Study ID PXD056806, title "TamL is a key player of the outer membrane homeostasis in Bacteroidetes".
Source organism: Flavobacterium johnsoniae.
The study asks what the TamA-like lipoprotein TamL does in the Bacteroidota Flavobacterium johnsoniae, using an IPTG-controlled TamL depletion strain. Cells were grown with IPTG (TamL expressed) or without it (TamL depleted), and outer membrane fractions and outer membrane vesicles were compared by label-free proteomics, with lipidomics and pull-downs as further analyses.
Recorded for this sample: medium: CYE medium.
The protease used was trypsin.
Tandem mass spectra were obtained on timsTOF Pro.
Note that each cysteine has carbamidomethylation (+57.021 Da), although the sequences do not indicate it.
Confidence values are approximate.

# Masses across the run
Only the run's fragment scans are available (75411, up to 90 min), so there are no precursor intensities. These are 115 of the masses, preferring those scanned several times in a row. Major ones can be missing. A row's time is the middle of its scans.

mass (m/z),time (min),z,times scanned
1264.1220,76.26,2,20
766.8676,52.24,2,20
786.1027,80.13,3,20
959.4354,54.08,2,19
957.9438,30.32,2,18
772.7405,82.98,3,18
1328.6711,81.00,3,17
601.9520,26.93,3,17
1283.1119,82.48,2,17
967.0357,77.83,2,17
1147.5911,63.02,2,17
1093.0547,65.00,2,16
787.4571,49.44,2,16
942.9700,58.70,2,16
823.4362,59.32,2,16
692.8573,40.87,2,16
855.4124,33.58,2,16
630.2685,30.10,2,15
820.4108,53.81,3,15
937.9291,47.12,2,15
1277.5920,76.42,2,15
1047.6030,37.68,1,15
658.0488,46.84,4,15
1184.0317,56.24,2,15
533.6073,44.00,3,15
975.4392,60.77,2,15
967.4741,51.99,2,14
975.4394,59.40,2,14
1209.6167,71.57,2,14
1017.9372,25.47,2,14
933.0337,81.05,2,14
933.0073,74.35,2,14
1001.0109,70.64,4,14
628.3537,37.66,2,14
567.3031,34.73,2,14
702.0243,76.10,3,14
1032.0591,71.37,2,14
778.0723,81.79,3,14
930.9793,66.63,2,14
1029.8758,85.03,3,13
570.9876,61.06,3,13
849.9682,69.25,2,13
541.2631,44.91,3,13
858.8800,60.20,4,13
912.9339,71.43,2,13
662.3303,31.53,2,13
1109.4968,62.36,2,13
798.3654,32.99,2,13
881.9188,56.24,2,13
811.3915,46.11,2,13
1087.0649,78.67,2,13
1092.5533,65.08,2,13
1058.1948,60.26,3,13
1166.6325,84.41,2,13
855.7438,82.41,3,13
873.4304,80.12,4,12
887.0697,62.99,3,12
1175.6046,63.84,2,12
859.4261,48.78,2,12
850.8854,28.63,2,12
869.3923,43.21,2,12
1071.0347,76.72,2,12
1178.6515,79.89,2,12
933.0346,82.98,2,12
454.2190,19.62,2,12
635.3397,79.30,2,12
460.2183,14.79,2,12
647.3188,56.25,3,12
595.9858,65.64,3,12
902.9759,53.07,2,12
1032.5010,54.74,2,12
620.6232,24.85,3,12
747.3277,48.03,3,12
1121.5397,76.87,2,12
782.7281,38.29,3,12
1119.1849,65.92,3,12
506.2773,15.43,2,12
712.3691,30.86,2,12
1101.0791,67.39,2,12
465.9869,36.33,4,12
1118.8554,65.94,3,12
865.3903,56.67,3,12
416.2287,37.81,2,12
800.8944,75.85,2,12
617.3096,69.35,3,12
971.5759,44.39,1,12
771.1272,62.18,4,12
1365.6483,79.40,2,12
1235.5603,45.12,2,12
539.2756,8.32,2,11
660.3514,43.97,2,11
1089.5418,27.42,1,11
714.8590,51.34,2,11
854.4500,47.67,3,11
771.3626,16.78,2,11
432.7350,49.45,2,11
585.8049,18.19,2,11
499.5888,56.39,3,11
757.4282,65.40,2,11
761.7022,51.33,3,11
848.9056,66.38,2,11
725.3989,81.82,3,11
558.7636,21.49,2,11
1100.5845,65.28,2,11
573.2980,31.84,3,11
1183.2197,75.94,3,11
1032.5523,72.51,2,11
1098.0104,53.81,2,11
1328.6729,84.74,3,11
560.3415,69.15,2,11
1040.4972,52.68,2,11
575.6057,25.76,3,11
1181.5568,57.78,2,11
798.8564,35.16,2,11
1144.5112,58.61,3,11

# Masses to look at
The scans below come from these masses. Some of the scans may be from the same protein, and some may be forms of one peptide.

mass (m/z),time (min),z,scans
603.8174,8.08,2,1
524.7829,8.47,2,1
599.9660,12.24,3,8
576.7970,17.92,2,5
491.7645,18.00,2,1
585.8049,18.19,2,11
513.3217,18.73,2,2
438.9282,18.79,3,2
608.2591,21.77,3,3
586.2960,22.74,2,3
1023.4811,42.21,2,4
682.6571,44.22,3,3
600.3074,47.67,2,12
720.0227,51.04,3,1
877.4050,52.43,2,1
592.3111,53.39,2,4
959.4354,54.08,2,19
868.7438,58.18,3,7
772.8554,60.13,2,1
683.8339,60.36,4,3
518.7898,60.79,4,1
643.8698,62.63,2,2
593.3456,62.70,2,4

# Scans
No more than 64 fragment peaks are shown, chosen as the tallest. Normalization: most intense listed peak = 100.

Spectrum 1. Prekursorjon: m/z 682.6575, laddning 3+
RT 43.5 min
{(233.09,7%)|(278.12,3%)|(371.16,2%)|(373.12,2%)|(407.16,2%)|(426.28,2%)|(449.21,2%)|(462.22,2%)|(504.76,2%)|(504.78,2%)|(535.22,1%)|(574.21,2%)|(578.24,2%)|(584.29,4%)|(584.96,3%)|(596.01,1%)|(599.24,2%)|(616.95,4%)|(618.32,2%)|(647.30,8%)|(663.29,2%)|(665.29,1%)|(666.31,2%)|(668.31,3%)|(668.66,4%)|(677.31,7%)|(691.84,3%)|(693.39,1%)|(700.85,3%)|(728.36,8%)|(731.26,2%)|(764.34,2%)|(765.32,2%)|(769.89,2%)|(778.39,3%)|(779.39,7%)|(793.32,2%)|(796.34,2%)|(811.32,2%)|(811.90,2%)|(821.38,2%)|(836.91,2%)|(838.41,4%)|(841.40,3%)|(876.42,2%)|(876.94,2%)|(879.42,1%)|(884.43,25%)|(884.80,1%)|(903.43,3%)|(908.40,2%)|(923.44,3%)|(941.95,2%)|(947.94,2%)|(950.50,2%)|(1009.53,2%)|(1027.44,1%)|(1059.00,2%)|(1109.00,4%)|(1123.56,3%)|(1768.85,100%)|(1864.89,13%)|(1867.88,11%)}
Ions assigned: 1768.85 y15+, 1864.89 y16-H2O+, 647.30 int PDTGYL, 728.36 y12++, 278.12 b2+, 618.32 y10++, 793.32 b7-H2O+, 941.95 y16++, 574.21 b5-NH3+, 950.50 y7+, 876.42 y15-NH3++, 769.89 y13-H2O++, 811.32 b7+, 693.39 y5+
Sequence: YNPDTGYLN(deam)GEQYNIRK
Conf.: 40%
Not ruled out: YNPDTGYLNGEQ(deam)YNIRK - 10%; YN(deam)PDTGYLNGEQYNIRK - 10%

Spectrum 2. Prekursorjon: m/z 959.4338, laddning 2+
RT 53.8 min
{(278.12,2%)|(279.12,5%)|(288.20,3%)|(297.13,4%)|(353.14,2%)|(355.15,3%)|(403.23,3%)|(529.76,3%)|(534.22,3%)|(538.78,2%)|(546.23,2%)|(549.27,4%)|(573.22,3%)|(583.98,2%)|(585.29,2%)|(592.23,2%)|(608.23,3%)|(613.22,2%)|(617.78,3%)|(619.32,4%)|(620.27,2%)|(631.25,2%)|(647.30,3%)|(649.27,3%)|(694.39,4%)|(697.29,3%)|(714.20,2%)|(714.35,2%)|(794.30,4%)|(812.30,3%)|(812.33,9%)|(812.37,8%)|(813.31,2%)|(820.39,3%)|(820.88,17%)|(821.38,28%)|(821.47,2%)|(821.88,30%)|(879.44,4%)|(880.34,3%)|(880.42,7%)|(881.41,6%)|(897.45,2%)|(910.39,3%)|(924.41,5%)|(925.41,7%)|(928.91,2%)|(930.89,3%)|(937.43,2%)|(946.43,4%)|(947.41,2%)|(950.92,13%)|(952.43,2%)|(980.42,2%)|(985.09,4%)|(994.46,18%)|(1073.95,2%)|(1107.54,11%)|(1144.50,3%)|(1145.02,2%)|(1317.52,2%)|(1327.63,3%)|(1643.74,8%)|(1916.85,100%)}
Ions assigned: 821.88 y14++ M+2, 821.38 y14++ M+1, 994.46 y8+, 820.88 y14++, 950.92 parent-NH3++, 1107.54 y9+, 812.37 y14-NH3++, 880.42 y7+, 924.41 b8+, 549.27 y4-NH3+, 794.30 b7-NH3+, 647.30 int PDTGYL, 1327.63 y11+, 534.22 int PDTGY, 573.22 b5-H2O+, 403.23 y3+, 288.20 y2+, 278.12 b2+
Sequence: YNPDTGYLNGEQYN(deam)IR
Conf.: 75%
Not ruled out: YNPDTGYLN(deam)GEQYNIR - 10%

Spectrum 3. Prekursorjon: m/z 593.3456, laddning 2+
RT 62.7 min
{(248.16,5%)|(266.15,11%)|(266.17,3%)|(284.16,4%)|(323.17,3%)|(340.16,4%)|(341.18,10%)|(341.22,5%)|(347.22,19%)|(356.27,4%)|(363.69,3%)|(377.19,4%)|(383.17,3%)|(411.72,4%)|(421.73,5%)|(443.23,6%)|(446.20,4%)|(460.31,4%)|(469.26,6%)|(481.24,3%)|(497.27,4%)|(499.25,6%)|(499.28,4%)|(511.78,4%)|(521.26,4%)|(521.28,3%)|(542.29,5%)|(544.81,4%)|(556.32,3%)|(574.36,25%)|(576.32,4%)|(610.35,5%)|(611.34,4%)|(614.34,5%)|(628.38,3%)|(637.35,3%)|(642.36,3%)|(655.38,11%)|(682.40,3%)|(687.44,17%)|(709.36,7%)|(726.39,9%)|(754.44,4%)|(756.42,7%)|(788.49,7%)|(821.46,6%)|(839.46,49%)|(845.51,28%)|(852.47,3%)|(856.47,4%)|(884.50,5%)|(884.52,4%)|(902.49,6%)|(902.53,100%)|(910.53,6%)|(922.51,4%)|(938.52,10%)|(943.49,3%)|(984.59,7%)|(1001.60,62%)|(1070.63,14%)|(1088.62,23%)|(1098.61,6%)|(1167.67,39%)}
Ions assigned: 902.53 y9+, 1001.60 y10+, 839.46 b9+, 845.51 y8+, 574.36 y5+, 1088.62 y11+, 347.22 y3+, 687.44 y6+, 1070.63 y11-H2O+, 266.15 b3-H2O+, 341.18 b4+, 938.52 b10+, 726.39 b8+, 788.49 y7+, 709.36 b8-NH3+, 984.59 y10-NH3+, 821.46 b9-H2O+, 499.25 b6+, 341.22 int INI, 248.16 y2+, 284.16 b3+, 544.81 y11++, 460.31 y4+, 884.52 y9-H2O+, 323.17 b4-H2O+, 481.24 b6-H2O+
Sequence: PSVGGTINIVTK
Conf.: 99%

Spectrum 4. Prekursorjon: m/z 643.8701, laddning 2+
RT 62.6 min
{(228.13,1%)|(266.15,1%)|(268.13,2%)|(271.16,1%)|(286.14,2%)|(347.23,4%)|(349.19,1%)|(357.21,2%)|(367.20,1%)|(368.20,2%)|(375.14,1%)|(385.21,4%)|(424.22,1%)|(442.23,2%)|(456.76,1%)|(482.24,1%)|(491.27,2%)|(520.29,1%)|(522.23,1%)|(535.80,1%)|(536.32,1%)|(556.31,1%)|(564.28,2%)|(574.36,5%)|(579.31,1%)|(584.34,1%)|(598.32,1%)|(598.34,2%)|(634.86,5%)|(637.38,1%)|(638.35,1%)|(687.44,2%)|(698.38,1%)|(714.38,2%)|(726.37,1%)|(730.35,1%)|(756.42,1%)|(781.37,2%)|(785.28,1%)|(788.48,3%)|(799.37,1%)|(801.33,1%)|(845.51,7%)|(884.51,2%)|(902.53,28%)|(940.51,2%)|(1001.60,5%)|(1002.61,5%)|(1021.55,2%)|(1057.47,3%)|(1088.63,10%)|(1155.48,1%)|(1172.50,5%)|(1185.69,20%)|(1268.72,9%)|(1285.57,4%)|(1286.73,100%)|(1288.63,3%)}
Relative to scan 3, the neutral mass is about 101.05 Da heavier. The peaks in common include that scan's y3+, y5+, y6+, y7+, y8+, y9+, y10+ and y11+. Moved by the same mass: scan 3's b3+ to 385.21 (b4+ here), b4+ to 442.23 (b5+ here), b9+ to 940.51 (b10+ here).
Ions assigned: 1286.73 parent+, 902.53 y9+, 1185.69 y12+, 1088.63 y11+, 845.51 y8+, 634.86 parent-H2O++, 1002.61 y10+ M+1, 574.36 y5+, 1001.60 y10+, 385.21 b4+, 347.23 y3+, 788.48 y7+, 940.51 b10+, 357.21 a4+, 884.51 y9-H2O+, 687.44 y6+, 442.23 b5+, 286.14 b3+, 268.13 b3-H2O+, 1021.55 b11-H2O+, 367.20 b4-H2O+, 424.22 b5-H2O+, 584.34 y12-H2O++, 536.32 y11-NH3++
Sequence: TPSVGGTINIVTK
Conf.: 99%

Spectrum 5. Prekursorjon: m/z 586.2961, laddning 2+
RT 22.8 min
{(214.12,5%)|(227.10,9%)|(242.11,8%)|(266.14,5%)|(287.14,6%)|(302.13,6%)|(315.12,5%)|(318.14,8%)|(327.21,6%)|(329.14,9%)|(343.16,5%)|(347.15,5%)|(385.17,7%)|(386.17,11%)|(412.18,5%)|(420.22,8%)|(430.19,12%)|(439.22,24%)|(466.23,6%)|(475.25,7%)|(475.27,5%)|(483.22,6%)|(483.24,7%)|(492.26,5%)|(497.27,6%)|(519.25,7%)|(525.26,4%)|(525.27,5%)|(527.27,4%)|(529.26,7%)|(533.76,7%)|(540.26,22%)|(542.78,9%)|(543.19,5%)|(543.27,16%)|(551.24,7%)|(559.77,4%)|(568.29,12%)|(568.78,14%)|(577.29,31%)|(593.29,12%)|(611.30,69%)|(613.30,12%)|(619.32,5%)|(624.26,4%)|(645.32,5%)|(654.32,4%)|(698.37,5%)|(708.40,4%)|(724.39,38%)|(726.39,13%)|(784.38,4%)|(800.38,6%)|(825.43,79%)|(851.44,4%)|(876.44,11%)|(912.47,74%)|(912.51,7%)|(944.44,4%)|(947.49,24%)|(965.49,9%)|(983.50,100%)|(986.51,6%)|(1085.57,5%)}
Ions assigned: 983.50 y9+, 825.43 y7+, 912.47 y8+, 611.30 y5+, 724.39 y6+, 577.29 parent-H2O++, 439.22 y3+, 540.26 y4+, 593.29 y5-H2O+, 430.19 b5-H2O+, 329.14 b4-H2O+, 965.49 y9-H2O+, 542.78 y10++, 242.11 b3-H2O+, 492.26 y9++
Sequence: STASTIATYQ(deam)K
Conf.: 98%

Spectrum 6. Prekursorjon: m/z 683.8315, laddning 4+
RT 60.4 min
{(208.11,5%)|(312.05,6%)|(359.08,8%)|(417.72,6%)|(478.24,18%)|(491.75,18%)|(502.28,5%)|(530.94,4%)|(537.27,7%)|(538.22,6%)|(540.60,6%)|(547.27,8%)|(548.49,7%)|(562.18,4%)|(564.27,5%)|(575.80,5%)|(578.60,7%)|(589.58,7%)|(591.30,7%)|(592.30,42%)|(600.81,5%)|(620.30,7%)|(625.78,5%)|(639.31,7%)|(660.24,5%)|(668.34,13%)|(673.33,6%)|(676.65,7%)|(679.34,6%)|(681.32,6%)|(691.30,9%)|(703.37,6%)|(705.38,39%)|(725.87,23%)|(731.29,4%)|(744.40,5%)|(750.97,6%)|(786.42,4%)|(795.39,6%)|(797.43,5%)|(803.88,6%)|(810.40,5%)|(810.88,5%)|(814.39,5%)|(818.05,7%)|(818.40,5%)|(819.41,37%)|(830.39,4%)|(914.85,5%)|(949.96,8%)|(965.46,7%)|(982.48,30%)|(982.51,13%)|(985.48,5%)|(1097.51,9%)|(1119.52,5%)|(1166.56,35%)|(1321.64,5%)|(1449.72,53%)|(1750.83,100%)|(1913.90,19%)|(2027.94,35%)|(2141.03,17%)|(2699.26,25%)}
Ions assigned: 1750.83 b14+, 1449.72 b12+, 592.30 y5+, 705.38 y6+, 819.41 y7+, 2027.94 b16+, 982.48 y8+, 1913.90 b15+, 491.75 y8++, 2141.03 b17+, 668.34 b11++, 1097.51 y9+, 949.96 y16++, 965.46 y8-NH3+, 676.65 b16+++, 795.39 b19+++, 417.72 b6++, 679.34 parent-H2O++++, 818.40 b13++, 1119.52 b18-NH3++
Sequence: KNYYHKPVASFNWDYNINETTK
Conf.: 90%

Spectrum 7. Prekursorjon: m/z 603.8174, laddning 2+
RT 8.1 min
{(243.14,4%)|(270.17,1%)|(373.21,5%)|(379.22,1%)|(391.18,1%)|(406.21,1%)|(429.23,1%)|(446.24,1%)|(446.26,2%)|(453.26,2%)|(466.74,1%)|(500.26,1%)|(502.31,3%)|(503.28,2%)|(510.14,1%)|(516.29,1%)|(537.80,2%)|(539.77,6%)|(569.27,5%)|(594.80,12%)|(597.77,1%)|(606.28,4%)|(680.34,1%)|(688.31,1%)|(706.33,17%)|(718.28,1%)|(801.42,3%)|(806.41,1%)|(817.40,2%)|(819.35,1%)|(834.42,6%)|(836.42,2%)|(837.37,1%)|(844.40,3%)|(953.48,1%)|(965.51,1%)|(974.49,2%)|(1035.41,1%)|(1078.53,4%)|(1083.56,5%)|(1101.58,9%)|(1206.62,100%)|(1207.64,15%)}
Ions assigned: 1206.62 parent+, 706.33 b5+, 594.80 parent-H2O++, 1101.58 b9+, 834.42 b6+, 539.77 y9++, 1083.56 b9-H2O+, 569.27 b4+, 373.21 y4+, 243.14 b2+, 1078.53 y9+, 801.42 y7+, 817.40 b6-NH3+, 406.21 b3+, 688.31 b5-H2O+
Sequence: KNYYHKPVAS
Conf.: 99%

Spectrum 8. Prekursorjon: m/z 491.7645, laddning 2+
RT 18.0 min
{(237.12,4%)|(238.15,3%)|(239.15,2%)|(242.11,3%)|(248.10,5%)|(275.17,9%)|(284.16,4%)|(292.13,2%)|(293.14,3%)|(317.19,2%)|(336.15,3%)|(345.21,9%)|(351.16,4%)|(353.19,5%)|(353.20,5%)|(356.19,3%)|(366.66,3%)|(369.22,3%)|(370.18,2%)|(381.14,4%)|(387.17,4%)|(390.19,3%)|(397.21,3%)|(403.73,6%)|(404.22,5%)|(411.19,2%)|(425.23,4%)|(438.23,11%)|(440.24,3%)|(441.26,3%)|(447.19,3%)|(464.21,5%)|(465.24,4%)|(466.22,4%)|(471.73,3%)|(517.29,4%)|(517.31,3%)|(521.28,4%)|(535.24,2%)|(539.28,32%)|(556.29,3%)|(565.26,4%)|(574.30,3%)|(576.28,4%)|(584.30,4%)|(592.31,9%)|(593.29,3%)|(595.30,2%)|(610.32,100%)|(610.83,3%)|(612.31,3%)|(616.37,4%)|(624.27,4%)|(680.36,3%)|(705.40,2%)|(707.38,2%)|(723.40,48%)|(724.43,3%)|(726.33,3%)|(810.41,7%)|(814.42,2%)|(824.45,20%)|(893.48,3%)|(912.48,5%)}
Ions assigned: 610.32 y5+, 723.40 y6+, 539.28 y4+, 824.45 y7+, 438.23 y3+, 592.31 y5-H2O+, 275.17 y2+, 403.73 y7-H2O++, 404.22 y7-NH3++, 353.20 y6-H2O++, 593.29 y5-NH3+, 242.11 b3-H2O+, 893.48 y8-H2O+, 705.40 y6-H2O+, 292.13 int YQ
Sequence: ASTIATYQK
Conf.: 99%

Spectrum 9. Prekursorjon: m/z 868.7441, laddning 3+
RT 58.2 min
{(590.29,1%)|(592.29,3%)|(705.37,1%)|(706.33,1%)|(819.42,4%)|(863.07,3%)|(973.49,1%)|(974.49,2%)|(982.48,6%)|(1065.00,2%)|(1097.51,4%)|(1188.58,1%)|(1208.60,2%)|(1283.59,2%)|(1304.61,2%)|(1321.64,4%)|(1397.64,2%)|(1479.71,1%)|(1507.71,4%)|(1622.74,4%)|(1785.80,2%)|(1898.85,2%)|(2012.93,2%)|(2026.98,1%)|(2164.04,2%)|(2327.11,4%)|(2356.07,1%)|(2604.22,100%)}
Against scan 6, this peptide measures about 128.09 Da lighter. Shared peaks include that scan's y5+, y6+, y7+, y8+ and y9+. Moved by the same mass: that scan's b12+ to 1321.64 (b11+ here), b14+ to 1622.74 (b13+ here), b15+ to 1785.80 (b14+ here), b17+ to 2012.93 (b16+ here).
Ions assigned: 2604.22 parent+, 982.48 y8+, 1097.51 y9+, 1321.64 b11+, 1622.74 b13+, 1507.71 b12+, 2327.11 y19+, 819.42 y7+, 863.07 parent-NH3+++, 592.29 y5+, 1304.61 b11-NH3+, 2164.04 y18+, 1283.59 y10+, 1397.64 y11+, 1785.80 b14+, 2012.93 b16+, 2026.98 y17+, 1479.71 a12+, 705.37 y6+, 973.49 b8+, 706.33 b5+
Sequence: NYYHKPVASFNWDYNINETTK
Conf.: 99%

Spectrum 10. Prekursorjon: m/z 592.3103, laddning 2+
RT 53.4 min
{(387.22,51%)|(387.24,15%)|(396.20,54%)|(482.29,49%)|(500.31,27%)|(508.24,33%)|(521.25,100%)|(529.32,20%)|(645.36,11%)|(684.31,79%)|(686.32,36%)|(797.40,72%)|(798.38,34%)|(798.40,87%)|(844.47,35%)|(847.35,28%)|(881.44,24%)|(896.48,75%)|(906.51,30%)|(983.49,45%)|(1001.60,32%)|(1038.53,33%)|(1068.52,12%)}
Ions assigned: 521.25 y5+, 684.31 y6+, 896.48 y8+, 797.40 y7+, 387.22 b4+, 482.29 b5-H2O+, 983.49 y9+, 500.31 b5+, 645.36 b6-H2O+
Sequence: LSSVLYASMGR
Conf.: 99%

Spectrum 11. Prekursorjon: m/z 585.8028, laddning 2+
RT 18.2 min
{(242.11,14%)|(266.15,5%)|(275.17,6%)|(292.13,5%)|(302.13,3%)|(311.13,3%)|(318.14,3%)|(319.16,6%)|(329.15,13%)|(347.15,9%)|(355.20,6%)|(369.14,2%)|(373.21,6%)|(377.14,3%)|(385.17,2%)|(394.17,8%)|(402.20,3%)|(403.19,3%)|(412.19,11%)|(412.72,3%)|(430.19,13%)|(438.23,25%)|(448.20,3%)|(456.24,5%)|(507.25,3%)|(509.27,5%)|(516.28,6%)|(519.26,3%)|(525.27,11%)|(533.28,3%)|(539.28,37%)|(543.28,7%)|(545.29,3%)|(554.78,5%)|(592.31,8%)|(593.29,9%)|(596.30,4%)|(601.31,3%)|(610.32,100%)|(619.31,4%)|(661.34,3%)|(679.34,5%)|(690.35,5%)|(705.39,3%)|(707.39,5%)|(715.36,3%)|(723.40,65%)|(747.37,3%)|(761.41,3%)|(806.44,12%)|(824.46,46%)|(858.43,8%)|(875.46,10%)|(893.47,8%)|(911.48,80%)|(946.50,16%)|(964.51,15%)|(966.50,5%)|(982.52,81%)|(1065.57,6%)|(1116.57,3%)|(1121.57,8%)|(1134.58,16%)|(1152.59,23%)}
Relative to scan 5, the neutral mass is about 0.99 Da lighter. Shifted by that mass: scan 5's y3+ to 438.23, y4+ to 539.28, y5+ to 610.32, y6+ to 723.40, y7+ to 824.46.
Ions assigned: 610.32 y5+, 982.52 y9+, 911.48 y8+, 723.40 y6+, 824.46 y7+, 539.28 y4+, 438.23 y3+, 964.51 y9-H2O+, 242.11 b3-H2O+, 329.15 b4-H2O+, 430.19 b5-H2O+, 806.44 y7-H2O+, 347.15 b4+, 593.29 y5-NH3+, 592.31 y5-H2O+, 893.47 y8-H2O+, 543.28 b6-H2O+, 373.21 int ASTI, 275.17 y2+, 319.16 a4+, 456.24 y8++, 292.13 int YQ, 448.20 b5+, 533.28 y10-H2O++, 715.36 b8-H2O+, 705.39 y6-H2O+
Sequence: STASTIATYQK
Conf.: 99%

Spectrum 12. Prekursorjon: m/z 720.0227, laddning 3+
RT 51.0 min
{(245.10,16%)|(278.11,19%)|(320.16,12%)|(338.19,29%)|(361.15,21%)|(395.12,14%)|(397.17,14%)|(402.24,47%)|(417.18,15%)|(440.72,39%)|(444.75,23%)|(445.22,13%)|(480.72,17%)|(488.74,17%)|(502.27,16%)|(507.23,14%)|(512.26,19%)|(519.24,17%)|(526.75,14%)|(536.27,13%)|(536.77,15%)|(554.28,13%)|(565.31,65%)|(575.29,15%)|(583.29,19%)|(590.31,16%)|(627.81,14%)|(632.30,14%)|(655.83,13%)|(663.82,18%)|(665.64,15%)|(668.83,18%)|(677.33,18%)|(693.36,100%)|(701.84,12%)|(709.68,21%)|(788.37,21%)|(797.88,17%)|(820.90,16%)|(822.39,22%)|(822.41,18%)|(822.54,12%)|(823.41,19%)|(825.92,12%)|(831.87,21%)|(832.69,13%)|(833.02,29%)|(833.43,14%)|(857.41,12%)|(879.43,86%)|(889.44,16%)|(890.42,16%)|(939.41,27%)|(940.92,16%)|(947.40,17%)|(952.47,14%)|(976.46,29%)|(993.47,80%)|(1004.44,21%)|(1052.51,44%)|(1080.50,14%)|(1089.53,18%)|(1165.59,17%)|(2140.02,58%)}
Ions assigned: 693.36 y5+, 879.43 y7+, 993.47 y8+, 565.31 y4+, 402.24 y3+, 1052.51 b9+, 976.46 y8-NH3+, 788.37 b14-H2O++, 278.11 int YN, 583.29 b10++, 668.83 b12++, 663.82 y11++, 822.41 y6+, 1089.53 y9-NH3+, 1165.59 b10+, 502.27 b4-NH3+, 889.44 b8+, 526.75 b9++, 445.22 b8++
Sequence: IKYNPDTGYLNGEQYNIR
Conf.: 99%

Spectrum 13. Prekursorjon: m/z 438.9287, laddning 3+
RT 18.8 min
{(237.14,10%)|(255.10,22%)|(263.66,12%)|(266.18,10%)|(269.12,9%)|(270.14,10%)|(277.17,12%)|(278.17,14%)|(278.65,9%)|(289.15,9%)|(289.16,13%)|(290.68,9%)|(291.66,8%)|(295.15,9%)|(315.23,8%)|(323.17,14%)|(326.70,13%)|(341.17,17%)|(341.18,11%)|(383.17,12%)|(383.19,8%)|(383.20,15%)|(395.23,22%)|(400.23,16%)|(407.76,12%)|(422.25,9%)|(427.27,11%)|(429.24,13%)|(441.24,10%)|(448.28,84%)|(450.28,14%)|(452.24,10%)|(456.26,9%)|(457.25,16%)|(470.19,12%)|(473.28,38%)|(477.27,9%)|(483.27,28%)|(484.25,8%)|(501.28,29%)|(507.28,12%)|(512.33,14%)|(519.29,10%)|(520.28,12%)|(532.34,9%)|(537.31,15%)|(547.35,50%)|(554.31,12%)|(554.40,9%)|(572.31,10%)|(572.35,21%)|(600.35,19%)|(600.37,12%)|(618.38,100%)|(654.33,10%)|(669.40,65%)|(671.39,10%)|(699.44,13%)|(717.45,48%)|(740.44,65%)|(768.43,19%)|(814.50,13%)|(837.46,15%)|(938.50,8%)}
Ions assigned: 618.38 y6+, 448.28 y4+, 740.44 a7+, 547.35 y5+, 717.45 y7+, 473.28 a4+, 501.28 b4+, 483.27 b4-H2O+, 768.43 b7+, 400.23 b3+, 383.20 b3-NH3+, 699.44 y7-H2O+, 814.50 y8+, 407.76 y8++, 600.37 y11++, 519.29 b10-H2O++, 484.25 b4-NH3+
Sequence: DRKTPVAVSTIK
Conf.: 99%

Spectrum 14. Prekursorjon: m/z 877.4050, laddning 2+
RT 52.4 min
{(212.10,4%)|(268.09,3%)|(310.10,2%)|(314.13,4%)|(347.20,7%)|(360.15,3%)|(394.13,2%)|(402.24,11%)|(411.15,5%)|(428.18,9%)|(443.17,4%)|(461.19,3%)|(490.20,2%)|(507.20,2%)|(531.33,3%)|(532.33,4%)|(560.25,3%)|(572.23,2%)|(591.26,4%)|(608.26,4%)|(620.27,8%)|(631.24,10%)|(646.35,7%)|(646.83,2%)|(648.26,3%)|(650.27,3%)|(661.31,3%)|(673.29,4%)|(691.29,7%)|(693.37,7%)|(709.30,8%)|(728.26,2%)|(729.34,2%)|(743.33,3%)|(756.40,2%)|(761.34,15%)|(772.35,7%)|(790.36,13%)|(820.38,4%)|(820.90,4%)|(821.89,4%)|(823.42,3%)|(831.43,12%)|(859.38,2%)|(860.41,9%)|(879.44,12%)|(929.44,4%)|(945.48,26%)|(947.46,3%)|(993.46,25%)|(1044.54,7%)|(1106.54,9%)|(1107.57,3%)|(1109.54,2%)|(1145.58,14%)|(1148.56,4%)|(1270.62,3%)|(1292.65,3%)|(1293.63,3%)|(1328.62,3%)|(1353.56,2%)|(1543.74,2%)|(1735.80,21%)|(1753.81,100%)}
Relative to scan 12, the neutral mass is about 404.25 Da lighter. The peaks in common include that scan's y3+, y5+, y7+ and y8+. Shifted by that mass: scan 12's b9+ to 648.26 (b6+ here), b10+ to 761.34 (b7+ here).
Ions assigned: 1753.81 parent+, 993.46 y8+, 761.34 b7+, 879.44 y7+, 402.24 y3+, 631.24 b6-NH3+, 428.18 b4+, 620.27 a6+, 693.37 y5+, 411.15 b4-NH3+, 820.38 y14++, 212.10 b2+, 314.13 int PDT, 743.33 b7-H2O+, 648.26 b6+, 310.10 b3-NH3+
Sequence: NPDTGYLNGEQYNIR
Conf.: 99%

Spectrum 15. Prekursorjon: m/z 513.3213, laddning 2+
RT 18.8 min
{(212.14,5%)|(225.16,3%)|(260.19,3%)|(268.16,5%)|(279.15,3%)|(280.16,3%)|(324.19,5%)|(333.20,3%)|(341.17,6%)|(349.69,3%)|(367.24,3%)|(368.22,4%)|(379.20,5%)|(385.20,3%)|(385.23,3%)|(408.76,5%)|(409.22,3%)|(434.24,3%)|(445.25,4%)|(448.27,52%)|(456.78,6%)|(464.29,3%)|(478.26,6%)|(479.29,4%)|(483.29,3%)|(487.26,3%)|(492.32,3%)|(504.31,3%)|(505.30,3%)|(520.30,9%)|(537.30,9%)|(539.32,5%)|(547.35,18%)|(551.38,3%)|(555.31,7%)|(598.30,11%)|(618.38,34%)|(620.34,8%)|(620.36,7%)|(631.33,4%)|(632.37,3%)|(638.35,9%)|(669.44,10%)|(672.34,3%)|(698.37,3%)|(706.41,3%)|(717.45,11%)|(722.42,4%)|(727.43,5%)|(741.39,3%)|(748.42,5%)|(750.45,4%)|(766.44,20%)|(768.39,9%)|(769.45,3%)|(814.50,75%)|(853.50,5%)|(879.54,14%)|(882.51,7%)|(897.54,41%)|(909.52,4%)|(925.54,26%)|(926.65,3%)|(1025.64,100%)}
Against scan 13, this peptide measures about 289.14 Da lighter. The peaks in common include scan 13's y4+, y5+, y6+, y7+ and y8+. Shifted by that mass: that scan's b4+ to 212.14 (b2+ here), b7+ to 479.29 (b5+ here).
Ions assigned: 814.50 y8+, 448.27 y4+, 897.54 y9+, 618.38 y6+, 766.44 b8+, 547.35 y5+, 879.54 b9+, 717.45 y7+, 555.31 int PVAVST, 748.42 b8-H2O+, 324.19 b7-H2O++, 212.14 b2+, 479.29 b5+, 504.31 parent-H2O++, 280.16 int T(-h2o)PV, 333.20 b7++, 367.24 int PVAV
Sequence: KT(-h2o)PVAVSTIK
Conf.: 90%

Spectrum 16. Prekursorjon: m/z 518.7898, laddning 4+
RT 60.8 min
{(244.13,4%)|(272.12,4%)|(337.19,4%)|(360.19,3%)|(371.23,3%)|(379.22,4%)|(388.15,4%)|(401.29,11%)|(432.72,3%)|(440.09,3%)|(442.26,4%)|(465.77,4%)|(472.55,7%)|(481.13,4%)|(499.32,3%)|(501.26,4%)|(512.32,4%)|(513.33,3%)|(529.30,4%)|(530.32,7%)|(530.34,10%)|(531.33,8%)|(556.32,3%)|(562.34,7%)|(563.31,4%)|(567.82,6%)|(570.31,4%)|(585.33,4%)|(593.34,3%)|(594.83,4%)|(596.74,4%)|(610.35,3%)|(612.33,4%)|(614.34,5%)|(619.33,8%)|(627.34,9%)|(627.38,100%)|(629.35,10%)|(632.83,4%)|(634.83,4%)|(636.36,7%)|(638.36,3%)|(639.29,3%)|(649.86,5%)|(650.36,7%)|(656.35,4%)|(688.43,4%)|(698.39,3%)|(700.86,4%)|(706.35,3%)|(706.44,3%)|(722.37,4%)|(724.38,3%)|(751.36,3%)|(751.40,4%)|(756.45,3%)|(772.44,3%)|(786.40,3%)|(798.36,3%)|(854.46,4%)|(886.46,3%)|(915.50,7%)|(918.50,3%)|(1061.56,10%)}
Ions assigned: 627.38 y5+, 401.29 y3+, 530.34 y4+, 650.36 b12++ M+1, 649.86 b12++, 442.26 b8++, 244.13 a3+, 563.31 y14+++, 585.33 b11++, 512.32 y4-H2O+, 272.12 b3+, 610.35 y5-NH3+, 886.46 y7-NH3+, 371.23 int EIK, 756.45 y6-H2O+
Sequence: AAEIKEKLGTQEFPEILR
Conf.: 90%

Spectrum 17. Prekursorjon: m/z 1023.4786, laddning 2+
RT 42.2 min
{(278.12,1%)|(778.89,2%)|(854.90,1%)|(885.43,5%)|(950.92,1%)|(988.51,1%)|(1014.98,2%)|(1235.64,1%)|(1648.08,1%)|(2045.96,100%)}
Ions assigned: 2045.96 parent+, 1014.98 parent-NH3++, 778.89 y13++, 1235.64 y10+, 278.12 b2+
Sequence: YNPDTGYLN(deam)GEQYNIRK
Conf.: 30%
Not ruled out: YNPDTGYLNGEQYN(deam)IRK - 15%; YNPDTGYLNGEQ(deam)YNIRK - 10%

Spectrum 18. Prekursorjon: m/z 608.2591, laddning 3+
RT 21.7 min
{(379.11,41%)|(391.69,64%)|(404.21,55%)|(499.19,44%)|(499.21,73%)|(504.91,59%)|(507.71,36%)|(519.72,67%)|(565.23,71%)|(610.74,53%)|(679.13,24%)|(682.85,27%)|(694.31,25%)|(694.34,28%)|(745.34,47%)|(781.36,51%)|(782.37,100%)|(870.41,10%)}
Ions assigned: 565.23 b5+, 781.36 y8+, 694.34 y7+
Sequence: SSDM(ox)KEGGSFSSGFGNGR
Conf.: 60%

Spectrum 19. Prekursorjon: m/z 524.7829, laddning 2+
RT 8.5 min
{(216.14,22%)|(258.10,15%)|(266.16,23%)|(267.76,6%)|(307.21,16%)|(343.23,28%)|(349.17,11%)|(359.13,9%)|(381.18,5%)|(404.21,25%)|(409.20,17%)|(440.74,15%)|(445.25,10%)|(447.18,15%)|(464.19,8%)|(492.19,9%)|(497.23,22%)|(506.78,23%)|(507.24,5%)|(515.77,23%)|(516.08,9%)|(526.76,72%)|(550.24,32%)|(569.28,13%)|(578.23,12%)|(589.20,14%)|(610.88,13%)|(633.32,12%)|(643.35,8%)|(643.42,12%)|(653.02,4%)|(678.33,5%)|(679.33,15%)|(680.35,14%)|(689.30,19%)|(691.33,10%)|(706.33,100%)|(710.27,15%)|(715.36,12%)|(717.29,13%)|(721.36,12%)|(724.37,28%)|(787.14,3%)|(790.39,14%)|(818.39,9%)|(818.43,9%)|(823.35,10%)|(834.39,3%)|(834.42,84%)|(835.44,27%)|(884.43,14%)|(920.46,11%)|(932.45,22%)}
Relative to scan 7, this peptide measures about 158.07 Da lighter. The peaks in common include that scan's b4+, b5+ and b6+. Moved by the same mass: that scan's y7+ to 643.35 (y5+ here), y9+ to 920.46 (y7+ here).
Ions assigned: 706.33 b5+, 834.42 b6+, 343.23 y3+, 515.77 parent-H2O++, 689.30 b5-NH3+, 409.20 b6-NH3++, 569.28 b4+, 578.23 int NYYH, 920.46 y7+, 643.35 y5+, 678.33 a5+
Sequence: KNYYHKPV
Conf.: 95%

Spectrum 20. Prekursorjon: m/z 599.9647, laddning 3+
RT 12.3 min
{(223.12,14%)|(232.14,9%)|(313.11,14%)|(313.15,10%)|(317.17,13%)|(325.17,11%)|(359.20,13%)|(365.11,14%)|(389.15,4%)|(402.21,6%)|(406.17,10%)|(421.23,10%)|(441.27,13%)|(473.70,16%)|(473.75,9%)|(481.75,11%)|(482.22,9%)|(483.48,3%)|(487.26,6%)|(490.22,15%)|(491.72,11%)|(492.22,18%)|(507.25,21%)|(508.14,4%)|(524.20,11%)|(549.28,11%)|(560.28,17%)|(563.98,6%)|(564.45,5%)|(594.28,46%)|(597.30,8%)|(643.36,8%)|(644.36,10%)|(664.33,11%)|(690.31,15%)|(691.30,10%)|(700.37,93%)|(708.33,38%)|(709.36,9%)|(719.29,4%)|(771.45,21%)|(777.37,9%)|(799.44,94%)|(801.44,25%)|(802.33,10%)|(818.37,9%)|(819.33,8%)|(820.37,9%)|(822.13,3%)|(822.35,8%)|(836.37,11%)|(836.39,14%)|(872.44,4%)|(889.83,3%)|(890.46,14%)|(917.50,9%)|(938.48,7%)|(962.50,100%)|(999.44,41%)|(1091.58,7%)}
Ions assigned: 962.50 b9+, 799.44 b8+, 700.37 b7+, 594.28 y6+, 999.44 y9+, 708.33 y7+, 507.25 y5+, 771.45 a8+, 490.22 y5-NH3+, 690.31 y7-H2O+, 836.39 y8+, 359.20 b3+, 491.72 y9-NH3++, 481.75 b9++, 406.17 int YQN, 691.30 y7-NH3+, 232.14 y2+, 818.37 y8-H2O+, 643.36 b6+, 487.26 b4+, 402.21 y4-H2O+
Sequence: TRTQVGGVYQNSSSTGR
Conf.: 99%

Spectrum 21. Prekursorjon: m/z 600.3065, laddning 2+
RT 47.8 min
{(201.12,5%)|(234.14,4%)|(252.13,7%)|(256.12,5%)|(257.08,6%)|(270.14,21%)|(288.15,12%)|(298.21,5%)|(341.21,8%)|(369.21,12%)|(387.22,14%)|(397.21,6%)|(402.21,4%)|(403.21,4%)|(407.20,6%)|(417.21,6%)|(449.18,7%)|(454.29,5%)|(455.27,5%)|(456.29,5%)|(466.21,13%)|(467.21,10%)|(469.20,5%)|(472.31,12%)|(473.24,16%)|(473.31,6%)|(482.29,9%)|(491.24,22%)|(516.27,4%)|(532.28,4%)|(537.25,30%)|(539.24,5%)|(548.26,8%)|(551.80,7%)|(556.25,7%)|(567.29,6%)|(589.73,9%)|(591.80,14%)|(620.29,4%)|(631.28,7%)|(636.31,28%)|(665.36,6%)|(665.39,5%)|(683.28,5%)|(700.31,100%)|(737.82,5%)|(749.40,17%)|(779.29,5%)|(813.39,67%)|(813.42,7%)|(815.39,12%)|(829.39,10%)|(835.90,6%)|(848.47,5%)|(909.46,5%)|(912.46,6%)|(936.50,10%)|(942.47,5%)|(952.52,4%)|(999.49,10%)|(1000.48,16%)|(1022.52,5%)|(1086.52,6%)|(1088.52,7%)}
Relative to scan 10, the neutral mass is about 15.99 Da heavier. Shared peaks include scan 10's b4+. Shifted by that mass: scan 10's y5+ to 537.25, y6+ to 700.31, y7+ to 813.39, y8+ to 912.46, y9+ to 999.49.
Ions assigned: 700.31 y6+, 813.39 y7+, 537.25 y5+, 636.31 y6-CH4SO+, 491.24 y9-H2O++, 270.14 b3-H2O+, 749.40 y7-CH4SO+, 473.24 y5-CH4SO+, 591.80 parent-NH3++, 387.22 b4+, 466.21 y4+, 369.21 b4-H2O+, 288.15 b3+, 999.49 y9+, 482.29 b5-H2O+, 449.18 y4-NH3+, 1086.52 y10+, 407.20 y7++, 912.46 y8+, 1022.52 y10-CH4SO+, 683.28 y6-NH3+, 201.12 b2+, 402.21 y4-CH4SO+
Sequence: LSSVLYASM(ox)GR
Conf.: 99%

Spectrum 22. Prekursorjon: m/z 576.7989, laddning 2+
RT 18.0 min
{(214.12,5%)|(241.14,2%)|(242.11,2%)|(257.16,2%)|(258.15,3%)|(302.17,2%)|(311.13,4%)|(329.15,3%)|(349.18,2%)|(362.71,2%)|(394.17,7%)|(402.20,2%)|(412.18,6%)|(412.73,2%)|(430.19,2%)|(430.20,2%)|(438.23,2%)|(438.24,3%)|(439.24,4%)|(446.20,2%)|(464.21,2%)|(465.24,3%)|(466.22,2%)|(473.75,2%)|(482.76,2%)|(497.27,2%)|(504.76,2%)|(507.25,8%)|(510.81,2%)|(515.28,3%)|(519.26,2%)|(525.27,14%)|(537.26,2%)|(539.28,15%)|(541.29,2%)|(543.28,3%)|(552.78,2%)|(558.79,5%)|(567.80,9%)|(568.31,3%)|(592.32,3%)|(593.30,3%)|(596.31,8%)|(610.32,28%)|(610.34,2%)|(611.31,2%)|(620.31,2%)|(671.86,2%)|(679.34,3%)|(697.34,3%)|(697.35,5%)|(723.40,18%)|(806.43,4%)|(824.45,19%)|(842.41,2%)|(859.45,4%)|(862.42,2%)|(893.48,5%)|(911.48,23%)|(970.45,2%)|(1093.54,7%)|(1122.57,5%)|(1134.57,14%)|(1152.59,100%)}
Ions assigned: 1152.59 parent+, 610.32 y5+, 911.48 y8+, 824.45 y7+, 723.40 y6+, 539.28 y4+, 525.27 b6-H2O+, 567.80 parent-H2O++, 596.31 b7-H2O+, 412.18 b5-H2O+, 893.48 y8-H2O+, 214.12 a3+, 697.35 b8-H2O+, 311.13 b4-H2O+, 806.43 y7-H2O+, 593.30 y5-NH3+, 438.24 y3+, 543.28 b6+, 258.15 y2-NH3+, 329.15 b4+, 515.28 a6+, 592.32 y5-H2O+, 242.11 b3+, 482.76 y9-H2O++, 430.19 b5+, 464.21 int ATYQ, 302.17 int STI, 412.73 y7++, 257.16 y2-H2O+
Sequence: ST(-h2o)ASTIATYQK
Conf.: 45%
Not ruled out: S(-h2o)TASTIATYQK - 35%; STAS(-h2o)TIATYQK - 5%

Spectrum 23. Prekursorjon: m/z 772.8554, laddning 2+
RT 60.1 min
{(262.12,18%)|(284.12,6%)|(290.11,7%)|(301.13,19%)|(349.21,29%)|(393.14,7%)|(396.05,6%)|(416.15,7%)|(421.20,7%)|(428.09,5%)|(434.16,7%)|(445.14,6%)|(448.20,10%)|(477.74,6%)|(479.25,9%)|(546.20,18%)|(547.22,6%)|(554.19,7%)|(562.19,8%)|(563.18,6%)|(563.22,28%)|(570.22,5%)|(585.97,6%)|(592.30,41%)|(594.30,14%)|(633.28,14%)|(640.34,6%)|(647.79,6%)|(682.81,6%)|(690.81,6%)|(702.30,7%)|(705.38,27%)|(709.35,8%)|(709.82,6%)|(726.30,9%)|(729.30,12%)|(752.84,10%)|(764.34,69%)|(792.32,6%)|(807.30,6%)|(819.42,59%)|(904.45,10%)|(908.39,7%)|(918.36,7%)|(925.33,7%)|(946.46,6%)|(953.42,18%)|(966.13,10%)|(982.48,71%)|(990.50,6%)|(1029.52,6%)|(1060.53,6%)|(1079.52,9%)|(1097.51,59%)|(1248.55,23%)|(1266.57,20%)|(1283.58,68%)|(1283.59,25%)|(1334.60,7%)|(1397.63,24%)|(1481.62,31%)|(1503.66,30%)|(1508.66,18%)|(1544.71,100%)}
Compared with scan 9, the neutral mass is about 1059.51 Da lighter. The peaks in common include scan 9's y5+, y6+, y7+, y8+, y9+, y10+ and y11+. Shifted by that mass: scan 9's b11+ to 262.12 (b2+ here), b12+ to 448.20 (b3+ here), b13+ to 563.22 (b4+ here), b14+ to 726.30 (b5+ here), b16+ to 953.42 (b7+ here).
Ions assigned: 1544.71 parent+, 982.48 y8+, 764.34 parent-NH3++, 819.42 y7+, 1097.51 y9+, 592.30 y5+, 349.21 y3+, 563.22 b4+, 705.38 y6+, 1283.59 y10+, 1397.63 y11+, 1266.57 y10-NH3+, 301.13 int NW, 262.12 b2+, 953.42 b7+, 546.20 b4-NH3+, 633.28 y10-H2O++, 448.20 b3+, 726.30 b5+, 1079.52 y9-H2O+, 416.15 int NWD, 393.14 int DYN, 690.81 y11-NH3++
Sequence: FNWDYNINETTK
Conf.: 99%

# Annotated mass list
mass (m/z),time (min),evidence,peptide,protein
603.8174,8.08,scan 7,KNYYHKPVAS,SusC-like TonB-dependent receptor (A5FLZ8)
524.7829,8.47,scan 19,KNYYHKPV,SusC-like TonB-dependent receptor (A5FLZ8)
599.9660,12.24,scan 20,TRTQVGGVYQNSSSTGR,SusC-like TonB-dependent receptor (A5FLZ8)
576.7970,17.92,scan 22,ST(-h2o)ASTIATYQK (site uncertain),SusC-like TonB-dependent receptor (A5FLZ8)
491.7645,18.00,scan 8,ASTIATYQK,SusC-like TonB-dependent receptor (A5FLZ8)
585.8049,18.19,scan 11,STASTIATYQK,SusC-like TonB-dependent receptor (A5FLZ8)
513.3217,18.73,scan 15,KT(-h2o)PVAVSTIK,SusC-like TonB-dependent receptor (A5FLZ8)
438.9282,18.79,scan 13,DRKTPVAVSTIK,SusC-like TonB-dependent receptor (A5FLZ8)
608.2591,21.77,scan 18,SSDM(ox)KEGGSFSSGFGNGR (uncertain),"SusC-like TonB-dependent receptor (A5FLZ8), if the peptide is right"
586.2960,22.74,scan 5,STASTIATYQ(deam)K,SusC-like TonB-dependent receptor (A5FLZ8)
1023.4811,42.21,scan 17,YNPDTGYLN(deam)GEQYNIRK (only a guess),"SusC-like TonB-dependent receptor (A5FLZ8), if the peptide is right"
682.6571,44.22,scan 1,YNPDTGYLN(deam)GEQYNIRK (only a guess),"SusC-like TonB-dependent receptor (A5FLZ8), if the peptide is right"
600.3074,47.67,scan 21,LSSVLYASM(ox)GR,SusC-like TonB-dependent receptor (A5FLZ8)
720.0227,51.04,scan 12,IKYNPDTGYLNGEQYNIR,SusC-like TonB-dependent receptor (A5FLZ8)
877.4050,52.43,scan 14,NPDTGYLNGEQYNIR,SusC-like TonB-dependent receptor (A5FLZ8)
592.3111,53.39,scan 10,LSSVLYASMGR,SusC-like TonB-dependent receptor (A5FLZ8)
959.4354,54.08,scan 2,YNPDTGYLNGEQYN(deam)IR (site uncertain),SusC-like TonB-dependent receptor (A5FLZ8)
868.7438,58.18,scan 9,NYYHKPVASFNWDYNINETTK,SusC-like TonB-dependent receptor (A5FLZ8)
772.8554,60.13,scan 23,FNWDYNINETTK,SusC-like TonB-dependent receptor (A5FLZ8)
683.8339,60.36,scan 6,KNYYHKPVASFNWDYNINETTK,SusC-like TonB-dependent receptor (A5FLZ8)
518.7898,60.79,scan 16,AAEIKEKLGTQEFPEILR,SusC-like TonB-dependent receptor (A5FLZ8)
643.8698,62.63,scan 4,TPSVGGTINIVTK,SusC-like TonB-dependent receptor (A5FLZ8)
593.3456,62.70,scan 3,PSVGGTINIVTK,SusC-like TonB-dependent receptor (A5FLZ8)

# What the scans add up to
- Scans 2, 3, 4, 5, 6, 7, 8, 9, 10, 11, 12, 13, 14, 15, 16, 19, 20, 21, 22 and 23: 17 peptides of SusC-like TonB-dependent receptor (Fjoh_0736, A5FLZ8). These scans cover residues 120-149, 223-235, 325-335, 344-394 and 444-460 of its 942 residues. Scans 1, 17 and 18 may belong here too.